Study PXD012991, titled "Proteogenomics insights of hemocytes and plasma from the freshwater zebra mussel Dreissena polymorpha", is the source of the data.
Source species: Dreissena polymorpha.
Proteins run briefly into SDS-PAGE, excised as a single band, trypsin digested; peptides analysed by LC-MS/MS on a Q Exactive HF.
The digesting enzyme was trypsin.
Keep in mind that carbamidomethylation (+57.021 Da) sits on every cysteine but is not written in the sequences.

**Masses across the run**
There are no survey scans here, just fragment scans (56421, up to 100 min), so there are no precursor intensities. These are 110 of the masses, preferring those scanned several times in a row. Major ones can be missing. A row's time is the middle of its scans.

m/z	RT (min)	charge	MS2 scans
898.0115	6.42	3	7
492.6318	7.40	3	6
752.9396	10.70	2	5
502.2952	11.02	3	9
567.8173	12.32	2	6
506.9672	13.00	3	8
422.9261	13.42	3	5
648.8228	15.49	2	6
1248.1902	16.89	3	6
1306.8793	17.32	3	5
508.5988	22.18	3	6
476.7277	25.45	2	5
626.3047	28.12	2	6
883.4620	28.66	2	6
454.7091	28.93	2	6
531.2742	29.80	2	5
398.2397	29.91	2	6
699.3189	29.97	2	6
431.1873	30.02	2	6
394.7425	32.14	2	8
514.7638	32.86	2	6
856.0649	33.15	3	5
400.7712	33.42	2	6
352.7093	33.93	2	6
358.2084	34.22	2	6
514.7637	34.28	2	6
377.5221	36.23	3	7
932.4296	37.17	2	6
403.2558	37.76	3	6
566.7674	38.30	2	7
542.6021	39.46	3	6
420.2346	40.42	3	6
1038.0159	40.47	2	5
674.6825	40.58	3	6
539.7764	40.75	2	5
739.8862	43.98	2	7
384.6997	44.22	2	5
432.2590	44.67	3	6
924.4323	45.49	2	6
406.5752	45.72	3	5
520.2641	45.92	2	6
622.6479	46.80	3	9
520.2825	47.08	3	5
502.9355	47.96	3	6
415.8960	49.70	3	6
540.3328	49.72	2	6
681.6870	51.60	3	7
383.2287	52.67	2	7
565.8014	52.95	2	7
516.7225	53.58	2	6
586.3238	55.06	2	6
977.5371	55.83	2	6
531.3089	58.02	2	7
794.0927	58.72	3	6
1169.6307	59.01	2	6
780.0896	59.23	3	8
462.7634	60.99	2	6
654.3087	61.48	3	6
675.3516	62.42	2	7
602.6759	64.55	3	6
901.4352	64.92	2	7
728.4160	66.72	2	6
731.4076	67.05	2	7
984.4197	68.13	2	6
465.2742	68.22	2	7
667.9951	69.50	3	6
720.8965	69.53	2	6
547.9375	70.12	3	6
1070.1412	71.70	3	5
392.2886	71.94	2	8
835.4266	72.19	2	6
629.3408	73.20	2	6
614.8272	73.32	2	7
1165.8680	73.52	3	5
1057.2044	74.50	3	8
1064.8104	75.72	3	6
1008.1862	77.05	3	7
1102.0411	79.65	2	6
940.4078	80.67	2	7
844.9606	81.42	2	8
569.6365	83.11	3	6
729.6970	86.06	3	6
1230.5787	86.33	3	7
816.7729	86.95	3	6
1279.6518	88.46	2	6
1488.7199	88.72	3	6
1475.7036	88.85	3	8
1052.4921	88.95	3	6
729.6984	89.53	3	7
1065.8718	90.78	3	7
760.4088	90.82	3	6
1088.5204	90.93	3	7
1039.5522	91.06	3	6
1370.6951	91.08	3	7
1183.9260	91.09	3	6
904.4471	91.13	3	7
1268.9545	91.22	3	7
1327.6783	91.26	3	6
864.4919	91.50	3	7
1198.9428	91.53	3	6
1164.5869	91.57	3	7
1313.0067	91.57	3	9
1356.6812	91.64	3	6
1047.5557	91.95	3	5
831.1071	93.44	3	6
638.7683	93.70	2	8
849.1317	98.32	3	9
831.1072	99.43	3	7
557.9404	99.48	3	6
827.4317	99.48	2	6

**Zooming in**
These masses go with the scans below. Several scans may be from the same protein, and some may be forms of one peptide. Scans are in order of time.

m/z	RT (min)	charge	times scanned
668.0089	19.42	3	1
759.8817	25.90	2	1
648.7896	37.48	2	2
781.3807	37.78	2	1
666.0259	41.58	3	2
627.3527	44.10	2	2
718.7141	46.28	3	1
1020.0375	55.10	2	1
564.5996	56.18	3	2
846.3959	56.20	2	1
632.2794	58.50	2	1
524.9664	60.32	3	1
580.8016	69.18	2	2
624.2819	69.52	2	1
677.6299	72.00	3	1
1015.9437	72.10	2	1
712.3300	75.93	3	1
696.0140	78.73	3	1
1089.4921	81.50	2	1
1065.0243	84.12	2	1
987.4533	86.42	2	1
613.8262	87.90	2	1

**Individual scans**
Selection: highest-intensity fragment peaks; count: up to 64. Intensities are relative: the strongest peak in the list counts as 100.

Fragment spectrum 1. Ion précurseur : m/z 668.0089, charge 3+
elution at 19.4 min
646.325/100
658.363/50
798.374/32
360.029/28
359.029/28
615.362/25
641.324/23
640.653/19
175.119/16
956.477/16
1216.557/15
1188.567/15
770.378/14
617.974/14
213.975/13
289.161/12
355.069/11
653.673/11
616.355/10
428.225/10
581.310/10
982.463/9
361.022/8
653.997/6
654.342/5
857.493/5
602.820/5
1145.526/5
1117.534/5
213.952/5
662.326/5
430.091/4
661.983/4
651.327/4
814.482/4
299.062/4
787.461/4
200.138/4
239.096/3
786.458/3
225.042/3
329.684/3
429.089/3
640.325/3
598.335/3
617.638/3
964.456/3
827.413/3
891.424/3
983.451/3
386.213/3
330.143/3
Fragment ions:
y1 +R	175.12
y5	658.36
y5²⁺	329.68
y6 +K	786.46
y7 +A	857.49
y10²⁺ +PSY	602.82
b4	428.23
b8	798.37
b10 +PS	982.46
b11 +Y	1145.53
b12 +A	1216.56
b7-H2O	651.33
b10-H2O	964.46
a8	770.38
a11	1117.53
a12	1188.57
precursor-NH3³⁺	662.33
Rank 1: RSPSPGSEPSYAKPQK(carb)SR
Posterior probability: 35%
Alternatives: something unlisted (65%)
Source protein: LIM zinc-binding domain-containing protein (DPMN_008445, A0A9D4MW54), if the peptide is right

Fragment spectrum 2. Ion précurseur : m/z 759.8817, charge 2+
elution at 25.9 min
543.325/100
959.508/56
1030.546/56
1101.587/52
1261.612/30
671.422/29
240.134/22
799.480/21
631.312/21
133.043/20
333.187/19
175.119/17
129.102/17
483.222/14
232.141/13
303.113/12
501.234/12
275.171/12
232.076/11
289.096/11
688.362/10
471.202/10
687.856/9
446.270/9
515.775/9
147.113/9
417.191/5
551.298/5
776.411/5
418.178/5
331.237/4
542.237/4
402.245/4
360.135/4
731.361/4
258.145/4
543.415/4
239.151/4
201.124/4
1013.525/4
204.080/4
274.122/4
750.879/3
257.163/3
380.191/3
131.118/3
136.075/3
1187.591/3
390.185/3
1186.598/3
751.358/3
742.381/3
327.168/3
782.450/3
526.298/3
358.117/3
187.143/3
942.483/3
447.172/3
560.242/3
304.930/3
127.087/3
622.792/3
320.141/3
Fragment ions:
y1 +R	175.12
y2 +G	232.14
y3 +T	333.19
y4 +I	446.27
y5 +P	543.33
y6 +K	671.42
y7 +Q	799.48
y8 +C	959.51
y9 +A	1030.55
y9²⁺	515.78
y10 +A	1101.59
y10²⁺	551.30
y11 +C	1261.61
y11²⁺	631.31
y12²⁺ +L	687.86
y13²⁺ +S	731.36
b3 +GSL	258.15
b4 +C	418.18
b6 +AA	560.24
y5-NH3	526.30
y7-NH3	782.45
y8-NH3	942.48
y9-NH3	1013.53
y11-NH3²⁺	622.79
b3-H2O	240.13
b5-H2O	471.20
b6-H2O	542.24
precursor-H2O²⁺	750.88
precursor-NH3²⁺	751.36
internal-SL	201.12
internal-CA-CO	204.08
internal-CA	232.08
internal-QK	257.16
internal-LC	274.12
internal-CQ	289.10
internal-CAA	303.11
internal-ACQ	360.14
internal-CQK	417.19
Imm-C(cam)	133.04
y12²⁺ 13C	688.36
Rank 1: GSLCAACQKPITGR
Posterior probability: 99%
Source protein: LIM zinc-binding domain-containing protein (DPMN_008445, A0A9D4MW54)

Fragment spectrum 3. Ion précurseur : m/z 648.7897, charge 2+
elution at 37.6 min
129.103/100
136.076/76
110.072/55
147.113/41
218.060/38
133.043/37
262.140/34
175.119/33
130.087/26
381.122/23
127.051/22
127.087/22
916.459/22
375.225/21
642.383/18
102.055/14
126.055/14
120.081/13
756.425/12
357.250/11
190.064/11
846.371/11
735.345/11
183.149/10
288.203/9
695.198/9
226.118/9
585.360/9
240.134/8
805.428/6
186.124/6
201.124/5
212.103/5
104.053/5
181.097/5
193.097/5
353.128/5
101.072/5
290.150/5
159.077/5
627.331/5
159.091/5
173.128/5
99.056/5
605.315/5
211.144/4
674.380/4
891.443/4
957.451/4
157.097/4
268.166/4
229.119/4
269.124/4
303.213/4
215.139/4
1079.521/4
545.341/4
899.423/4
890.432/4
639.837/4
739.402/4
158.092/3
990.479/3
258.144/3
Fragment ions:
y1 +K	147.11
y2 +D	262.14
y3 +I	375.23
y5 +PI	585.36
y6 +G	642.38
y7 +N	756.43
y8 +C	916.46
y9 +Y	1079.52
b2 +CG	218.06
b3 +Y	381.12
y1-H2O	129.10
y1-NH3	130.09
y7-NH3	739.40
y8-NH3	899.42
b6-NH3	695.20
a1	133.04
a2	190.06
a3	353.13
internal-PI-CO	183.15
internal-ID-CO	201.12
internal-PI	211.14
internal-ID	229.12
internal-GPI	268.17
internal-NGP	269.12
Imm-Y	136.08
Rank 1: CGYCNGPIIDK
Posterior probability: 99%
Source protein: LIM zinc-binding domain-containing protein (DPMN_008445, A0A9D4MW54)

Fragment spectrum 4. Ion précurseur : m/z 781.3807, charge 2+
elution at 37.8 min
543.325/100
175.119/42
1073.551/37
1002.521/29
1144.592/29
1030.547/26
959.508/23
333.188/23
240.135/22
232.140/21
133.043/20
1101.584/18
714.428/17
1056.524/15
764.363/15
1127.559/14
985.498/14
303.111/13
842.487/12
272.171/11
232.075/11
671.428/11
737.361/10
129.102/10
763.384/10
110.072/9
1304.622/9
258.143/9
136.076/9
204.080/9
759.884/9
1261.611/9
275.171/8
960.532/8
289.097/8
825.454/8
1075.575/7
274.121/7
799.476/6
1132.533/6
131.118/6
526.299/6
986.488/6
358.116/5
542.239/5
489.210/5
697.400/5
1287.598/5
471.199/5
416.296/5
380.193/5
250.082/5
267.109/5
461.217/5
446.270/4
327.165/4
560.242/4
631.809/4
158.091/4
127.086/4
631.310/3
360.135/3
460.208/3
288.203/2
Against scan 2, the neutral mass is about 43.00 Da heavier. Shared peaks include scan 2's b3, b6, y1, y2, y3, y4 and y5. Shifted by that mass: scan 2's y6 to 714.43, y7 to 842.49, y8 to 1002.52, y9 to 1073.55, y10 to 1144.59.
Fragment ions:
y1 +R	175.12
y2 +G	232.14
y3 +T	333.19
y4 +I	446.27
y5 +P	543.33
y6 +K(carb)	714.43
y7 +Q	842.49
y8 +C	1002.52
y9 +A	1073.55
y10 +A	1144.59
y11 +C	1304.62
b3 +GSL	258.14
b5 +CA	489.21
b6 +A	560.24
y1-NH3	158.09
y5-NH3	526.30
y6-NH3	697.40
y7-NH3	825.45
y8-NH3	985.50
y9-NH3	1056.52
y10-NH3	1127.56
y11-NH3	1287.60
b3-H2O	240.14
b5-H2O	471.20
b6-H2O	542.24
a5	461.22
internal-CA-CO	204.08
internal-CA	232.08
internal-LC	274.12
internal-CQ	289.10
internal-CAA	303.11
internal-ACQ	360.14
Imm-C(cam)	133.04
Rank 1: GSLCAACQK(carb)PITGR
Posterior probability: 90%
Source protein: LIM zinc-binding domain-containing protein (DPMN_008445, A0A9D4MW54)

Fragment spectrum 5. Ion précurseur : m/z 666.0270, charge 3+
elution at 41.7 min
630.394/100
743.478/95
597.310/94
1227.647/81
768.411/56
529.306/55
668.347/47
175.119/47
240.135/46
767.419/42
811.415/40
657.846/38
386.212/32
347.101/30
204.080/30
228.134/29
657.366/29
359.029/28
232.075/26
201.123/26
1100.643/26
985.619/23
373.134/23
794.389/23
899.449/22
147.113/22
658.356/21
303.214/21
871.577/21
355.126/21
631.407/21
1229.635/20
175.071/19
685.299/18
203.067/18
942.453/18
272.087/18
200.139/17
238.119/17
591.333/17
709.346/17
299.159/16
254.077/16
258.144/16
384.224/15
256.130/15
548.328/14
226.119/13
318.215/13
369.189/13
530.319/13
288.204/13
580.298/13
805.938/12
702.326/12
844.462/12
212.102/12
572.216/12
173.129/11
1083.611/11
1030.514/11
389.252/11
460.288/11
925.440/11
Fragment ions:
y1 +R	175.12
y4 +PGG	386.21
y6 +PN	597.31
y6²⁺	299.16
y7 +A	668.35
y8 +V	767.42
y12	1227.65
b3 +GTV	258.14
b16²⁺	805.94
y4-NH3	369.19
b3-H2O	240.14
internal-PGG	212.10
internal-PSA-H2O	238.12
internal-PSA	256.13
internal-PSAK	384.22
Rank 1: GTVQPSAKPSYLVAPNPGGR
Posterior probability: 90%
Source protein: LIM zinc-binding domain-containing protein (DPMN_008445, A0A9D4MW54)

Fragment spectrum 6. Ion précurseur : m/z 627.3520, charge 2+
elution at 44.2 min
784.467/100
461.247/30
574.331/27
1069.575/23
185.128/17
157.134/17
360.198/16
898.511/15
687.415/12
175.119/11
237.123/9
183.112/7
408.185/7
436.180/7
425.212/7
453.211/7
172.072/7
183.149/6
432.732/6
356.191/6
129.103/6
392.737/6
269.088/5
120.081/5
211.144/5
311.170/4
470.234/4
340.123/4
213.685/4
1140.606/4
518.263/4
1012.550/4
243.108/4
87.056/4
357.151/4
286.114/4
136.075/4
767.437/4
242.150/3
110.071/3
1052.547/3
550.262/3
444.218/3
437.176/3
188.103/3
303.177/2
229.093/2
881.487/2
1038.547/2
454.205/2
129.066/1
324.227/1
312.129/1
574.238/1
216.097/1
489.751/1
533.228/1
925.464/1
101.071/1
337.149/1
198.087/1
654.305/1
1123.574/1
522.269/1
Fragment ions:
y1 +R	175.12
y2 +Q	303.18
y3 +G	360.20
y4 +T	461.25
y5 +L	574.33
y6 +L	687.42
y7 +P	784.47
y7²⁺	392.74
y8 +N	898.51
y9 +N	1012.55
y10 +G	1069.58
y11 +A	1140.61
b2 +LA	185.13
b3 +G	242.15
b4 +N	356.19
b5 +N	470.23
y4-NH3	444.22
y7-NH3	767.44
y8-NH3	881.49
y10-NH3	1052.55
y11-NH3	1123.57
b5-NH3	453.21
b6-NH3	550.26
a2	157.13
internal-AG	129.07
internal-GN	172.07
internal-PL-CO	183.15
internal-PL	211.14
internal-NN	229.09
internal-AGN	243.11
internal-GNN	286.11
internal-PLL	324.23
internal-AGNN	357.15
Imm-N	87.06
Imm-Q	101.07
Rank 1: LAGNNPLLTGQR
Posterior probability: 99%
Source protein: H(+)-transporting two-sector ATPase (DPMN_076051, A0A9D3YIE1)

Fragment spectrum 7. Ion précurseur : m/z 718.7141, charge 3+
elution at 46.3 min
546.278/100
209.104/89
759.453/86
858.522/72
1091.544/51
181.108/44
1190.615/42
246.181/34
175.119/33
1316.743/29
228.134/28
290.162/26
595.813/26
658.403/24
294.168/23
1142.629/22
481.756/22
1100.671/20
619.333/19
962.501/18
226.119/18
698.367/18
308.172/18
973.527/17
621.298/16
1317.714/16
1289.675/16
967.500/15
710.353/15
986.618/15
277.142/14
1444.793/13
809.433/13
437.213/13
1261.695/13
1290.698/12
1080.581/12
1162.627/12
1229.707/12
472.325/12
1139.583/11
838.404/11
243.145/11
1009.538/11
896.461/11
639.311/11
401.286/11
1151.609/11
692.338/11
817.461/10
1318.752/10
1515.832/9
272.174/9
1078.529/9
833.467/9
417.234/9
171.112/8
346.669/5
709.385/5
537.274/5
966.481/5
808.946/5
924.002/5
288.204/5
Fragment ions:
y1 +R	175.12
y2 +I	288.20
y3 +I	401.29
y4 +A	472.33
y5 +W	658.40
y6 +T	759.45
y7 +V	858.52
y8 +K	986.62
y9 +N	1100.67
y10 +E	1229.71
y11 +S	1316.74
y12 +Q	1444.79
y13 +A	1515.83
y14²⁺ +T	808.95
y16²⁺ +ET	924.00
y17²⁺ +V	973.53
b2 +HA	209.10
b3 +V	308.17
b4 +E	437.21
b6 +TT	639.31
b7 +A	710.35
b8 +Q	838.40
b3-H2O	290.16
b6-H2O	621.30
b7-H2O	692.34
b7-H2O²⁺	346.67
a2	181.11
internal-AV	171.11
internal-NK	243.15
Rank 1: HAVETTAQSENKVTWAIIR
Posterior probability: 99%
Source protein: H(+)-transporting two-sector ATPase (DPMN_076051, A0A9D3YIE1)
Probably co-isolated: HRPIDTLEEVVK (2+), giving y2 246.18, b2 294.17, b5 619.33, b7 833.47, b8 962.50, b9 1091.54, y10 1142.63, b10 1190.62

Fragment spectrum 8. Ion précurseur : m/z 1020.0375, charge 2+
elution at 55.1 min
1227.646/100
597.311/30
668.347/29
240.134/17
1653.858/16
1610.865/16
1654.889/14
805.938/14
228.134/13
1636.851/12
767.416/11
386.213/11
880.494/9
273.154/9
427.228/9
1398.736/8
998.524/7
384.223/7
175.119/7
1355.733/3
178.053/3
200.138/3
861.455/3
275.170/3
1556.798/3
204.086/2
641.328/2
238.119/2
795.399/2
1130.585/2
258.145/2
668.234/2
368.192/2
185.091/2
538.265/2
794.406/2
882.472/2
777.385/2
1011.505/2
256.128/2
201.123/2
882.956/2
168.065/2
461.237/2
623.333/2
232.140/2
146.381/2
Relative to scan 5, this peptide measures about 43.00 Da heavier. Shared peaks include scan 5's b3, y1, y4, y6, y7, y8 and y12.
Fragment ions:
y1 +R	175.12
y2 +G	232.14
y4 +PG	386.21
y6 +PN	597.31
y7 +A	668.35
y8 +V	767.42
y9 +L	880.49
y11 +SY	1130.59
y12 +P	1227.65
y13 +K(carb)	1398.74
y15 +SA	1556.80
b3 +GTV	258.15
b7	641.33
b16	1653.86
y17-H2O²⁺	882.47
y17-NH3²⁺	882.96
b3-H2O	240.13
b4-H2O	368.19
b8-H2O	794.41
b8-NH3	795.40
b16-NH3	1636.85
internal-PS	185.09
internal-VQ-CO	200.14
internal-TV	201.12
internal-VQ	228.13
internal-PSA-H2O	238.12
internal-PSA	256.13
internal-PSAK(carb)	427.23
internal-PSYL	461.24
Rank 1: GTVQPSAK(carb)PSYLVAPNPGGR
Posterior probability: 90%
Source protein: LIM zinc-binding domain-containing protein (DPMN_008445, A0A9D4MW54)

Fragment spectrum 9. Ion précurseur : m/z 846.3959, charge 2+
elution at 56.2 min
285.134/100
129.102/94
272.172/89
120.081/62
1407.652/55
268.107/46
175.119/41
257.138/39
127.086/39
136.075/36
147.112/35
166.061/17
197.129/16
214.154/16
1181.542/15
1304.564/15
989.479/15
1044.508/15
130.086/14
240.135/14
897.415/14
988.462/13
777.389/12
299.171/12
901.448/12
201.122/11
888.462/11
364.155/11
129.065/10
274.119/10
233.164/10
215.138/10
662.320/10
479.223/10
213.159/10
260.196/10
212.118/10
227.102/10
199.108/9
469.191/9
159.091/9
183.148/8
Fragment ions:
y1 +K	147.11
y2 +L	260.20
y7	897.42
y8 +F	1044.51
y9 +H	1181.54
y11 +PE	1407.65
b2 +FH	285.13
y1-H2O	129.10
y1-NH3	130.09
a2	257.14
Imm-F	120.08
Rank 1: FHPEHFVCAFCLK
Posterior probability: 99%
Source protein: LIM zinc-binding domain-containing protein (DPMN_008445, A0A9D4MW54)

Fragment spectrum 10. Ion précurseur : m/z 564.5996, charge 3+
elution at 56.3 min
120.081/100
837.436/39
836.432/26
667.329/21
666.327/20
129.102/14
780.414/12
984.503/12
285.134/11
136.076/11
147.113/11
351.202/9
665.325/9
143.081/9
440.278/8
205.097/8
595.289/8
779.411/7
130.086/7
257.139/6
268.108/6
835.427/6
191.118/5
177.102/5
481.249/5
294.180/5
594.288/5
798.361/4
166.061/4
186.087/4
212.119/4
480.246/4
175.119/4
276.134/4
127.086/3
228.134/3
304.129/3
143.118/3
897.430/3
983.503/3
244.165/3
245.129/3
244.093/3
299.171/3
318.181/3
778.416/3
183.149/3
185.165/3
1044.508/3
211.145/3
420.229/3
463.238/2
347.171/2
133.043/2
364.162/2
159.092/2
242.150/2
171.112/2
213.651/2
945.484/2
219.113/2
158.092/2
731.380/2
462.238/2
Same neutral mass as scan 9, at another charge and at about the same time. The peaks in common include scan 9's b2, y1, y7 and y8.
Fragment ions:
y1 +K	147.11
y3 +CL	420.23
y6 +CAF	798.36
y7 +V	897.43
y8 +F	1044.51
b2 +FH	285.13
y1-H2O	129.10
y1-NH3	130.09
a2	257.14
internal-HPE	364.16
Imm-F	120.08
Imm-C(cam)	133.04
Rank 1: FHPEHFVCAFCLK
Posterior probability: 99%
Source protein: LIM zinc-binding domain-containing protein (DPMN_008445, A0A9D4MW54)

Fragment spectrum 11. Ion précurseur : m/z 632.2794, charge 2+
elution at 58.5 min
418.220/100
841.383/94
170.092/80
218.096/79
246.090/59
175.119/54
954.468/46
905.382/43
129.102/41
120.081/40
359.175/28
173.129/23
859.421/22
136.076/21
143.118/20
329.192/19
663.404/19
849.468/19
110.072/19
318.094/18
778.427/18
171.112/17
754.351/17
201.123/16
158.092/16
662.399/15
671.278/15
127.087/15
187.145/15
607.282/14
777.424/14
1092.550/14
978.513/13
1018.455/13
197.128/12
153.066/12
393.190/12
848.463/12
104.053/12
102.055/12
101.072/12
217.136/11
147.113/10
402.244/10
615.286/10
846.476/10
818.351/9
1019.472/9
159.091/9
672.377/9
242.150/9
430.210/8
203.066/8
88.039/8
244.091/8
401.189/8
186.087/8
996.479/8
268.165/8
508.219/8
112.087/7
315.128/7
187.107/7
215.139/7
Fragment ions:
y1 +R	175.12
y3 +M(ox)A	393.19
y4 +D	508.22
y5 +Y	671.28
y6 +F	818.35
y7 +S	905.38
y8 +I	1018.46
b2 +NM	246.09
b3 +I	359.18
y1-NH3	158.09
y3-CH4SO	329.19
y5-CH4SO	607.28
y6-CH4SO	754.35
y7-CH4SO	841.38
y8-CH4SO	954.47
a2	218.10
Imm-D	88.04
Imm-M	104.05
Imm-R-NH3	112.09
Imm-F	120.08
Imm-Y	136.08
Rank 1: NMISFYDM(ox)AR
Posterior probability: 99%
Source protein: H(+)-transporting two-sector ATPase (DPMN_076051, A0A9D3YIE1)

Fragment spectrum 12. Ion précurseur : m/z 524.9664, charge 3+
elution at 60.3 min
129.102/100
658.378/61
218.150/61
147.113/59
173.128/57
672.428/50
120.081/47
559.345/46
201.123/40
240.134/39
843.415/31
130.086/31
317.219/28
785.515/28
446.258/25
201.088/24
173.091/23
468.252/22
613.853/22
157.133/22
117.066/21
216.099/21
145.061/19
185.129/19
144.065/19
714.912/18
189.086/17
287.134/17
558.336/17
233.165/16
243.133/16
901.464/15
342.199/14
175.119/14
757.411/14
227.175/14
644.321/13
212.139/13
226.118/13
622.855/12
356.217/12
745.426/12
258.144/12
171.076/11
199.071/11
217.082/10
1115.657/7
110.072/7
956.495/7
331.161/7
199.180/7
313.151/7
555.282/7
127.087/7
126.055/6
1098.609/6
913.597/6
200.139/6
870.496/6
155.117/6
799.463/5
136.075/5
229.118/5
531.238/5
Fragment ions:
y1 +K	147.11
y2 +A	218.15
y3 +V	317.22
y4 +E	446.26
y5 +L	559.35
y6 +I	672.43
y7 +I	785.52
y8 +K	913.60
y10 +SD	1115.66
y10²⁺	558.34
y11²⁺ +E	622.86
y12²⁺ +A	658.38
y13²⁺ +L	714.91
b2 +GS	145.06
b3 +L	258.14
b9	901.46
y1-H2O	129.10
y1-NH3	130.09
y2-H2O	200.14
y2-NH3	201.12
y11-H2O²⁺	613.85
b3-H2O	240.13
a2	117.07
internal-LA-CO	157.13
internal-AE-CO	173.09
internal-LA	185.13
internal-ES-CO	189.09
internal-ES-H2O	199.07
internal-II-CO	199.18
internal-AE	201.09
internal-ES	217.08
internal-II	227.18
internal-EV	229.12
internal-LE	243.13
internal-SDK-H2O	313.15
internal-SDK	331.16
internal-LEV	342.20
internal-ILE	356.22
Rank 1: GSLAESDKIILEVAK
Posterior probability: 99%
Source protein: H(+)-transporting two-sector ATPase (DPMN_076051, A0A9D3YIE1)

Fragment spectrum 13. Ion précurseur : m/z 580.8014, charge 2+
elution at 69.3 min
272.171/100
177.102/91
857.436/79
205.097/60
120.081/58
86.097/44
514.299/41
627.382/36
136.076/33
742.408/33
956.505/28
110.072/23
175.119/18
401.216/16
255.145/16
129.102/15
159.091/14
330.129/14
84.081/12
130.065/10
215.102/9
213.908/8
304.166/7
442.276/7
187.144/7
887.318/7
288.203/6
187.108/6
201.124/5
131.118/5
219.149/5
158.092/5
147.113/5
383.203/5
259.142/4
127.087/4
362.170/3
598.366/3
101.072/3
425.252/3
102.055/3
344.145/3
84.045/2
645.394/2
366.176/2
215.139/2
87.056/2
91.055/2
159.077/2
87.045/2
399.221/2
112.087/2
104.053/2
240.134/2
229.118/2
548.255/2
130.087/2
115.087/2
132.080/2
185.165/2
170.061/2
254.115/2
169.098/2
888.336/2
Fragment ions:
y1 +R	175.12
b2 +TL	215.14
b3 +W	401.22
b4 +L	514.30
b6 +DL	742.41
b7 +D	857.44
y1-NH3	158.09
b3-H2O	383.20
a2	187.14
internal-DLD	344.15
Imm-E-H2O	84.05
Imm-L/I	86.10
Imm-E	102.06
Imm-R-NH3	112.09
Imm-W	159.09
Rank 1: TLWLDLDER
Posterior probability: 90%
Source protein: Uncharacterized protein (DPMN_082346, A0A9D3YAF7)

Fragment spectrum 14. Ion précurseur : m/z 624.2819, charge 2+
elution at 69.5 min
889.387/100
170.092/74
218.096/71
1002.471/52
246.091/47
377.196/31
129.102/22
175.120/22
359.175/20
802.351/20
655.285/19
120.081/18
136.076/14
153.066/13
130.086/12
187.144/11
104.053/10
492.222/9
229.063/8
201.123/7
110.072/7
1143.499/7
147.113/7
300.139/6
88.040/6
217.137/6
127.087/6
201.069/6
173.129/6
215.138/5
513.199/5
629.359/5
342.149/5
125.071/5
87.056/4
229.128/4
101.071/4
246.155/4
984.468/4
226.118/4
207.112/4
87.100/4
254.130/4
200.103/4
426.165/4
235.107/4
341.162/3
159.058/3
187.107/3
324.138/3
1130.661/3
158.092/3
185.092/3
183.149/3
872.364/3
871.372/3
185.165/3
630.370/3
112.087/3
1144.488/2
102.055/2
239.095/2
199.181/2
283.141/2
Relative to scan 11, this peptide measures about 16.00 Da lighter. Shared peaks include that scan's b2, b3 and y1. Shifted by that mass: scan 11's y3 to 377.20, y4 to 492.22, y5 to 655.29, y6 to 802.35, y7 to 889.39.
Fragment ions:
y1 +R	175.12
y2 +A	246.16
y3 +M	377.20
y4 +D	492.22
y5 +Y	655.29
y6 +F	802.35
y7 +S	889.39
y8 +I	1002.47
b2 +NM	246.09
b3 +I	359.18
b7	871.37
y1-NH3	158.09
y2-NH3	229.13
y7-NH3	872.36
y8-H2O	984.47
b2-NH3	229.06
b3-H2O	341.16
b3-NH3	342.15
a1	87.06
a2	218.10
internal-IS-CO	173.13
internal-IS	201.12
internal-SF-CO	207.11
internal-SF	235.11
internal-FYD	426.17
internal-SFYD	513.20
Imm-D	88.04
Imm-M	104.05
Imm-R-NH3	112.09
Imm-F	120.08
Imm-Y	136.08
Rank 1: NMISFYDMAR
Posterior probability: 99%
Source protein: H(+)-transporting two-sector ATPase (DPMN_076051, A0A9D3YIE1)

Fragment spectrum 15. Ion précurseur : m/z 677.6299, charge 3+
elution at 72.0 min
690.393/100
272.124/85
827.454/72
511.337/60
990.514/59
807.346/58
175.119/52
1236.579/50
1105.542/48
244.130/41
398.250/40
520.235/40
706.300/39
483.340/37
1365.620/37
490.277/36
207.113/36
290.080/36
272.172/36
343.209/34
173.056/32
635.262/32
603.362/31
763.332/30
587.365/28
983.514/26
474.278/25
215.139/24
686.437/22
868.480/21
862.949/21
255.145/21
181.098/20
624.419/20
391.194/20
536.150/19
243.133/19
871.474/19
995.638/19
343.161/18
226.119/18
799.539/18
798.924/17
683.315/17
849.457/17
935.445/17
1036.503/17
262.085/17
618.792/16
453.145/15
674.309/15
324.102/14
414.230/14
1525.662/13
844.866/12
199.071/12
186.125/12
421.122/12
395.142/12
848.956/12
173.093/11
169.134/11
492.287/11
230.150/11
Fragment ions:
y1 +R	175.12
y2 +P	272.17
y3 +A	343.21
y4 +F	490.28
y5 +L	603.36
y6 +S	690.39
y7 +H	827.45
y7²⁺	414.23
y8 +Y	990.51
y9 +D	1105.54
y10 +M	1236.58
y10²⁺	618.79
y11 +E	1365.62
y11²⁺	683.32
y12 +C	1525.66
y12²⁺	763.33
y13²⁺ +Y	844.87
b2 +DG	173.06
b3 +V	272.12
b4 +A	343.16
y2-NH3	255.15
y11-H2O²⁺	674.31
a3	244.13
internal-CE-CO	262.09
internal-CE	290.08
internal-YC	324.10
internal-CEM	421.12
internal-YCE	453.15
internal-CEMD	536.15
Rank 1: DGVAYCEMDYHSLFAPR
Posterior probability: 99%
Source protein: LIM zinc-binding domain-containing protein (DPMN_008445, A0A9D4MW54)

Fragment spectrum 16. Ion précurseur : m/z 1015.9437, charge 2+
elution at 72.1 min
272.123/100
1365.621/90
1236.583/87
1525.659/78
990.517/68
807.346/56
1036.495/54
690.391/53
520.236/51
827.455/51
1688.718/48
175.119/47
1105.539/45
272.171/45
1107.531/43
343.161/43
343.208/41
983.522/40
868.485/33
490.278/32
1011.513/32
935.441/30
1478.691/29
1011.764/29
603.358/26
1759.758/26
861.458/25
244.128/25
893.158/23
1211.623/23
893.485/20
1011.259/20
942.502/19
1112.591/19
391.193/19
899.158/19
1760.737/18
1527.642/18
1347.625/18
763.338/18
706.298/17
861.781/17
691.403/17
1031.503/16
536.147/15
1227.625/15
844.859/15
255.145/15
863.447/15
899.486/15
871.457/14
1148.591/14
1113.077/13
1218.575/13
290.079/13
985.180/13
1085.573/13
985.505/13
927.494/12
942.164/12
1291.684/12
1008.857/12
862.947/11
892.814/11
Same neutral mass as scan 15, at another charge and at about the same time. Recurring here: that scan's y7, y8, y9, y10, y11, y12, y12²⁺ and y13²⁺.
Fragment ions:
y1 +R	175.12
y2 +P	272.17
y3 +A	343.21
y4 +F	490.28
y5 +L	603.36
y6 +S	690.39
y7 +H	827.46
y8 +Y	990.52
y9 +D	1105.54
y10 +M	1236.58
y11 +E	1365.62
y12 +C	1525.66
y12²⁺	763.34
y13 +Y	1688.72
y13²⁺	844.86
y14 +A	1759.76
b3 +DGV	272.12
b4 +A	343.16
y2-NH3	255.15
y10-H2O	1218.58
y11-H2O	1347.63
a3	244.13
internal-CE	290.08
internal-CEMD	536.15
Rank 1: DGVAYCEMDYHSLFAPR
Posterior probability: 99%
Source protein: LIM zinc-binding domain-containing protein (DPMN_008445, A0A9D4MW54)

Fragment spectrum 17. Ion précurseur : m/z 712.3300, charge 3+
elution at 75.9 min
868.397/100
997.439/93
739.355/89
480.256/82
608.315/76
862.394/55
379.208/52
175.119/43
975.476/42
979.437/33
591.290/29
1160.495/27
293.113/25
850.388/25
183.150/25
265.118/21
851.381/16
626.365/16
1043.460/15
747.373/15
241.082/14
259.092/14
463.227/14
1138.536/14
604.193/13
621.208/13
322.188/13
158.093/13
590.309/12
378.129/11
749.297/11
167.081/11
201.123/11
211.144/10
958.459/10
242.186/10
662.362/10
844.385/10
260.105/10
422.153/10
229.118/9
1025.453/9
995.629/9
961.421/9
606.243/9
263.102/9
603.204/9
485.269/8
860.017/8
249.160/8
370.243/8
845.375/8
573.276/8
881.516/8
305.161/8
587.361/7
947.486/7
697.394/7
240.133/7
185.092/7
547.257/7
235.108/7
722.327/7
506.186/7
Fragment ions:
y1 +R	175.12
y2 +F	322.19
y3 +G	379.21
y4 +T	480.26
y5 +Q	608.32
y6 +M	739.36
y7 +E	868.40
y8 +E	997.44
y9 +Y	1160.50
b2 +IK	242.19
b3 +Q	370.24
b4 +D	485.27
b6 +FD	747.37
b7 +D	862.39
b8 +L	975.48
b9 +Y	1138.54
y1-NH3	158.09
y2-NH3	305.16
y4-NH3	463.23
y5-H2O	590.31
y5-NH3	591.29
y6-NH3	722.33
y7-H2O	850.39
y8-H2O	979.44
b7-H2O	844.39
b7-NH3	845.38
b8-NH3	958.46
a8	947.49
internal-DL-CO	201.12
internal-DL	229.12
internal-DF-CO	235.11
internal-EE-H2O	241.08
internal-EE	259.09
internal-MQ	260.11
internal-DF	263.10
internal-YE-CO	265.12
internal-YE	293.11
internal-DFD	378.13
internal-YEE	422.15
internal-QDFD	506.19
Rank 1: IKQDFDDLYEEMQTGFR
Posterior probability: 99%
Source protein: H(+)-transporting two-sector ATPase (DPMN_076051, A0A9D3YIE1)

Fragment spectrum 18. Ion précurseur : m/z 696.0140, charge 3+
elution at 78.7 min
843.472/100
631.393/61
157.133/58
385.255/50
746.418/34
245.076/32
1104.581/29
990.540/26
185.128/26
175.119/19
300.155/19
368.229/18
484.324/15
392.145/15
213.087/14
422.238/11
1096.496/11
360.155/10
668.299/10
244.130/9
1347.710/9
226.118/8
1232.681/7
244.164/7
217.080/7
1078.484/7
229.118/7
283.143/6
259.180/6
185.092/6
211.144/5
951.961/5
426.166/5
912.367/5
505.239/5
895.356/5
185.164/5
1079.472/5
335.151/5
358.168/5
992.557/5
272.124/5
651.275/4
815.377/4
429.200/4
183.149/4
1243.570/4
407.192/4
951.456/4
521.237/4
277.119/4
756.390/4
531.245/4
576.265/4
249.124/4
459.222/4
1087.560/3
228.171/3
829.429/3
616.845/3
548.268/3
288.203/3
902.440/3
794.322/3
Fragment ions:
y1 +R	175.12
y2 +L	288.20
y3 +P	385.26
y4 +V	484.32
y5 +F	631.39
y6 +D	746.42
y7 +P	843.47
y7²⁺	422.24
y8 +F	990.54
y9 +N	1104.58
y10 +K	1232.68
y10²⁺	616.85
y11 +D	1347.71
y13²⁺ +FY	829.43
y15²⁺ +DE	951.46
b2 +AL	185.13
b3 +D	300.16
b4 +E	429.20
b5 +F	576.27
b9	1096.50
b10 +F	1243.57
y3-NH3	368.23
y9-NH3	1087.56
b9-H2O	1078.48
b9-NH3	1079.47
a2	157.13
a5	548.27
internal-PL-CO	183.15
internal-PD-CO	185.09
internal-PL	211.14
internal-PD	213.09
internal-DE-CO	217.08
internal-LD	229.12
internal-DK	244.13
internal-DE	245.08
internal-EF-CO	249.12
internal-EF	277.12
internal-FPD	360.16
internal-DEF	392.15
internal-YDK	407.19
internal-FYD	426.17
internal-PDFV	459.22
internal-DKNF	505.24
internal-YDKN	521.24
y15²⁺ 13C	951.96
Rank 1: ALDEFYDKNFPDFVPLR
Posterior probability: 99%
Source protein: H(+)-transporting two-sector ATPase (DPMN_076051, A0A9D3YIE1)

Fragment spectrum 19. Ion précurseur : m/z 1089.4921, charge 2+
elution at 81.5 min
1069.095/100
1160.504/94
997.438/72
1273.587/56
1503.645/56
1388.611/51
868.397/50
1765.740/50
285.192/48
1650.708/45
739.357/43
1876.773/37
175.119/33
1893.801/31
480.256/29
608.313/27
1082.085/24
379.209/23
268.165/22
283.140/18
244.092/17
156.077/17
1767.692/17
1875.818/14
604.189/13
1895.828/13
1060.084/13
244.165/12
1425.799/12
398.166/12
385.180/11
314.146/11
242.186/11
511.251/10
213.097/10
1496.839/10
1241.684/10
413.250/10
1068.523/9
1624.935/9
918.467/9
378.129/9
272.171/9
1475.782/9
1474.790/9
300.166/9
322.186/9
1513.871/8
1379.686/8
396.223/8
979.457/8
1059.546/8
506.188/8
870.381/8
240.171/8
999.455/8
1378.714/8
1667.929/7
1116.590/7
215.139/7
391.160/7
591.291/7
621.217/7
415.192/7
Relative to scan 17, this peptide measures about 43.00 Da heavier. The peaks in common include scan 17's y2, y3, y4, y5, y6, y7, y8 and y9. Moved by the same mass: that scan's b2 to 285.19, b3 to 413.25.
Fragment ions:
y1 +R	175.12
y2 +F	322.19
y3 +G	379.21
y4 +T	480.26
y5 +Q	608.31
y6 +M	739.36
y7 +E	868.40
y8 +E	997.44
y9 +Y	1160.50
y10 +L	1273.59
y11 +D	1388.61
y12 +D	1503.65
y13 +F	1650.71
y14 +D	1765.74
y15 +Q	1893.80
b2 +IK(carb)	285.19
b3 +Q	413.25
y5-NH3	591.29
y15-NH3	1876.77
b2-NH3	268.17
b3-NH3	396.22
b4-NH3	511.25
internal-QD	244.09
internal-K(carb)Q-CO	272.17
internal-K(carb)Q	300.17
internal-DFD	378.13
internal-QDF	391.16
internal-K(carb)QD	415.19
internal-QDFD	506.19
Rank 1: IK(carb)QDFDDLYEEMQTGFR
Posterior probability: 85%
Alternatives: something unlisted (15%)
Source protein: H(+)-transporting two-sector ATPase (DPMN_076051, A0A9D3YIE1)

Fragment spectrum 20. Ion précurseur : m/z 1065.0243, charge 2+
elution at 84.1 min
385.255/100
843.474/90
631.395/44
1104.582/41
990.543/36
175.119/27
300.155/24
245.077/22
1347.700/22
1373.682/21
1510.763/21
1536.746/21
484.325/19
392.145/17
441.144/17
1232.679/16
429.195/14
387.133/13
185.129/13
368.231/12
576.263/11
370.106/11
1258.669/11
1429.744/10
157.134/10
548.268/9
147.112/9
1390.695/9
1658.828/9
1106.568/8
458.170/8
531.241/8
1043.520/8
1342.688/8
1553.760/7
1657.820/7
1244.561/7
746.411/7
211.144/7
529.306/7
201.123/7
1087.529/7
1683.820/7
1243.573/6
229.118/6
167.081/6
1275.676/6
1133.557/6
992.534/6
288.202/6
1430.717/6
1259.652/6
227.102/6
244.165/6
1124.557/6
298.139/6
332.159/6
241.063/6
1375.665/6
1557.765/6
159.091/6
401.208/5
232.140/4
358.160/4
Compared with scan 18, the neutral mass is about 43.01 Da heavier. Shared peaks include that scan's y2, y3, y4, y5, y6, y7, y8 and y9. Moved by the same mass: that scan's y10 to 1275.68, y11 to 1390.70.
Fragment ions:
y1 +R	175.12
y2 +L	288.20
y3 +P	385.26
y4 +V	484.33
y5 +F	631.40
y6 +D	746.41
y7 +P	843.47
y8 +F	990.54
y9 +N	1104.58
y10 +K(carb)	1275.68
y11 +D	1390.70
y12 +Y	1553.76
b2 +AL	185.13
b3 +D	300.16
b4 +E	429.20
b5 +F	576.26
y3-NH3	368.23
y10-NH3	1258.67
y11-NH3	1373.68
y12-NH3	1536.75
y13-NH3	1683.82
a2	157.13
a5	548.27
internal-LD-CO	201.12
internal-PL	211.14
internal-LD	229.12
internal-DE	245.08
internal-LDE	358.16
internal-DEF	392.15
Rank 1: ALDEFYDK(carb)NFPDFVPLR
Posterior probability: 90%
Source protein: H(+)-transporting two-sector ATPase (DPMN_076051, A0A9D3YIE1)

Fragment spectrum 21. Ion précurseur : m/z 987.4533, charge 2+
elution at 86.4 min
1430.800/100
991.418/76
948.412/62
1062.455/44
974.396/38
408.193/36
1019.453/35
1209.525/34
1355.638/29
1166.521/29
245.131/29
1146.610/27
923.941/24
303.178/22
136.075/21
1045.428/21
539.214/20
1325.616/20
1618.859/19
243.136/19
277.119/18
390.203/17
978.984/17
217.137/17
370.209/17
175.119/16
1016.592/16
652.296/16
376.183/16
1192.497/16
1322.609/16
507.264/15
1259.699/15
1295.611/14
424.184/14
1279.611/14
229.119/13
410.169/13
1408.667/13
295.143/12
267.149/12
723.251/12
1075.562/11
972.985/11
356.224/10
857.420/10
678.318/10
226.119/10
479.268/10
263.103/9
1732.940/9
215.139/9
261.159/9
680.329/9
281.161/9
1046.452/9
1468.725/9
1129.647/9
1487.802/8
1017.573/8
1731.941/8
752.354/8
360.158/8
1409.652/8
Fragment ions:
y1 +R	175.12
y8	991.42
y9 +A	1062.46
y10 +F	1209.53
y11 +L	1322.61
b2 +ID	229.12
b3 +F	376.18
b5 +FE	652.30
y8-NH3	974.40
y9-NH3	1045.43
y10-NH3	1192.50
internal-FEL	390.20
internal-DFF	410.17
internal-FFE	424.18
internal-DFFE	539.21
Rank 1: IDFFELFAPK(carb)CGGCNR
Posterior probability: 35%
Alternatives: something unlisted (65%)
Source protein: LIM zinc-binding domain-containing protein (DPMN_008445, A0A9D4MW54), if the peptide is right

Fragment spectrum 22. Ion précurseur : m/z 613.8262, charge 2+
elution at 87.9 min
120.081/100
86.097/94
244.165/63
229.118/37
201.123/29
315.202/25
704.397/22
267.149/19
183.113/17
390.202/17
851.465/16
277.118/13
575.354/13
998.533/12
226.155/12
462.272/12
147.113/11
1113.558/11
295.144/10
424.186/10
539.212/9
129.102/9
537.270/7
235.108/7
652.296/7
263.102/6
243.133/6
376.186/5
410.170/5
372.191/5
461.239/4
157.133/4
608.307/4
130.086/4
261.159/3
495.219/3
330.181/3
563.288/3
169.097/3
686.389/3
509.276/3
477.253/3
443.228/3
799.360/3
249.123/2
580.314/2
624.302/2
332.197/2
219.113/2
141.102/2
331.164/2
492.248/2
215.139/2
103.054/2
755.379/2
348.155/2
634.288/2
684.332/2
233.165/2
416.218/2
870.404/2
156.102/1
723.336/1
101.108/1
Fragment ions:
y1 +K	147.11
y2 +P	244.17
y3 +A	315.20
y4 +F	462.27
y5 +L	575.35
y6 +E	704.40
y7 +F	851.47
y8 +F	998.53
y9 +D	1113.56
b2 +ID	229.12
b3 +F	376.19
b5 +FE	652.30
y1-H2O	129.10
y1-NH3	130.09
y2-H2O	226.16
y6-H2O	686.39
b5-H2O	634.29
a2	201.12
a5	624.30
internal-AP-CO	141.10
internal-AP	169.10
internal-EL-CO	215.14
internal-FA	219.11
internal-LF-CO	233.17
internal-DF-CO	235.11
internal-EL	243.13
internal-FE-CO	249.12
internal-LF	261.16
internal-DF	263.10
internal-FF-CO	267.15
internal-FE	277.12
internal-FF	295.14
internal-LFA	332.20
internal-FEL-H2O	372.19
internal-FEL	390.20
internal-DFF	410.17
internal-FFE	424.19
internal-ELFA	461.24
internal-FFEL	537.27
internal-DFFE	539.21
Imm-L/I	86.10
Imm-K	101.11
Imm-F	120.08
Rank 1: IDFFELFAPK
Posterior probability: 99%
Source protein: LIM zinc-binding domain-containing protein (DPMN_008445, A0A9D4MW54)

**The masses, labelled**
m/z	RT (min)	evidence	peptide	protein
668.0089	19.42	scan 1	RSPSPGSEPSYAKPQK(carb)SR (only a guess)	LIM zinc-binding domain-containing protein (A0A9D4MW54), if the peptide is right
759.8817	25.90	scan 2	GSLCAACQKPITGR	LIM zinc-binding domain-containing protein (A0A9D4MW54)
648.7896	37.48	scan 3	CGYCNGPIIDK	LIM zinc-binding domain-containing protein (A0A9D4MW54)
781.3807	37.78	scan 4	GSLCAACQK(carb)PITGR	LIM zinc-binding domain-containing protein (A0A9D4MW54)
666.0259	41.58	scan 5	GTVQPSAKPSYLVAPNPGGR	LIM zinc-binding domain-containing protein (A0A9D4MW54)
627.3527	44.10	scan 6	LAGNNPLLTGQR	H(+)-transporting two-sector ATPase (A0A9D3YIE1)
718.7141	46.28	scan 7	HAVETTAQSENKVTWAIIR	H(+)-transporting two-sector ATPase (A0A9D3YIE1)
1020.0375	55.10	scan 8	GTVQPSAK(carb)PSYLVAPNPGGR	LIM zinc-binding domain-containing protein (A0A9D4MW54)
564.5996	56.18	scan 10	FHPEHFVCAFCLK	LIM zinc-binding domain-containing protein (A0A9D4MW54)
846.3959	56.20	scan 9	FHPEHFVCAFCLK	LIM zinc-binding domain-containing protein (A0A9D4MW54)
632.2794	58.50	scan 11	NMISFYDM(ox)AR	H(+)-transporting two-sector ATPase (A0A9D3YIE1)
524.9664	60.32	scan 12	GSLAESDKIILEVAK	H(+)-transporting two-sector ATPase (A0A9D3YIE1)
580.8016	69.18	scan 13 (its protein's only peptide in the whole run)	TLWLDLDER	Uncharacterized protein (A0A9D3YAF7) (rests on one peptide)
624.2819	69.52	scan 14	NMISFYDMAR	H(+)-transporting two-sector ATPase (A0A9D3YIE1)
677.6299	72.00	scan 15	DGVAYCEMDYHSLFAPR	LIM zinc-binding domain-containing protein (A0A9D4MW54)
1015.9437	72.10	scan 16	DGVAYCEMDYHSLFAPR	LIM zinc-binding domain-containing protein (A0A9D4MW54)
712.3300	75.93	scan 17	IKQDFDDLYEEMQTGFR	H(+)-transporting two-sector ATPase (A0A9D3YIE1)
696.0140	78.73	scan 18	ALDEFYDKNFPDFVPLR	H(+)-transporting two-sector ATPase (A0A9D3YIE1)
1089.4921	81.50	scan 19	IK(carb)QDFDDLYEEMQTGFR	H(+)-transporting two-sector ATPase (A0A9D3YIE1)
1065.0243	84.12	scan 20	ALDEFYDK(carb)NFPDFVPLR	H(+)-transporting two-sector ATPase (A0A9D3YIE1)
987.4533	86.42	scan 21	IDFFELFAPK(carb)CGGCNR (only a guess)	LIM zinc-binding domain-containing protein (A0A9D4MW54), if the peptide is right
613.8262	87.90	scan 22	IDFFELFAPK	LIM zinc-binding domain-containing protein (A0A9D4MW54)

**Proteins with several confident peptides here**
- Scans 2, 3, 4, 5, 8, 9, 10, 15, 16 and 22: 6 peptides of LIM zinc-binding domain-containing protein (DPMN_008445, A0A9D4MW54). These scans cover residues 55-74, 452-479, 518-527, 584-597 and 606-618 of its 643 residues. Scans 1 and 21 may belong here too.
- Scans 6, 7, 11, 12, 14, 17, 18, 19 and 20: 6 peptides of H(+)-transporting two-sector ATPase (DPMN_076051, A0A9D3YIE1). These scans cover residues 226-237, 465-481, 504-518, 548-576 and 602-618 of its 622 residues.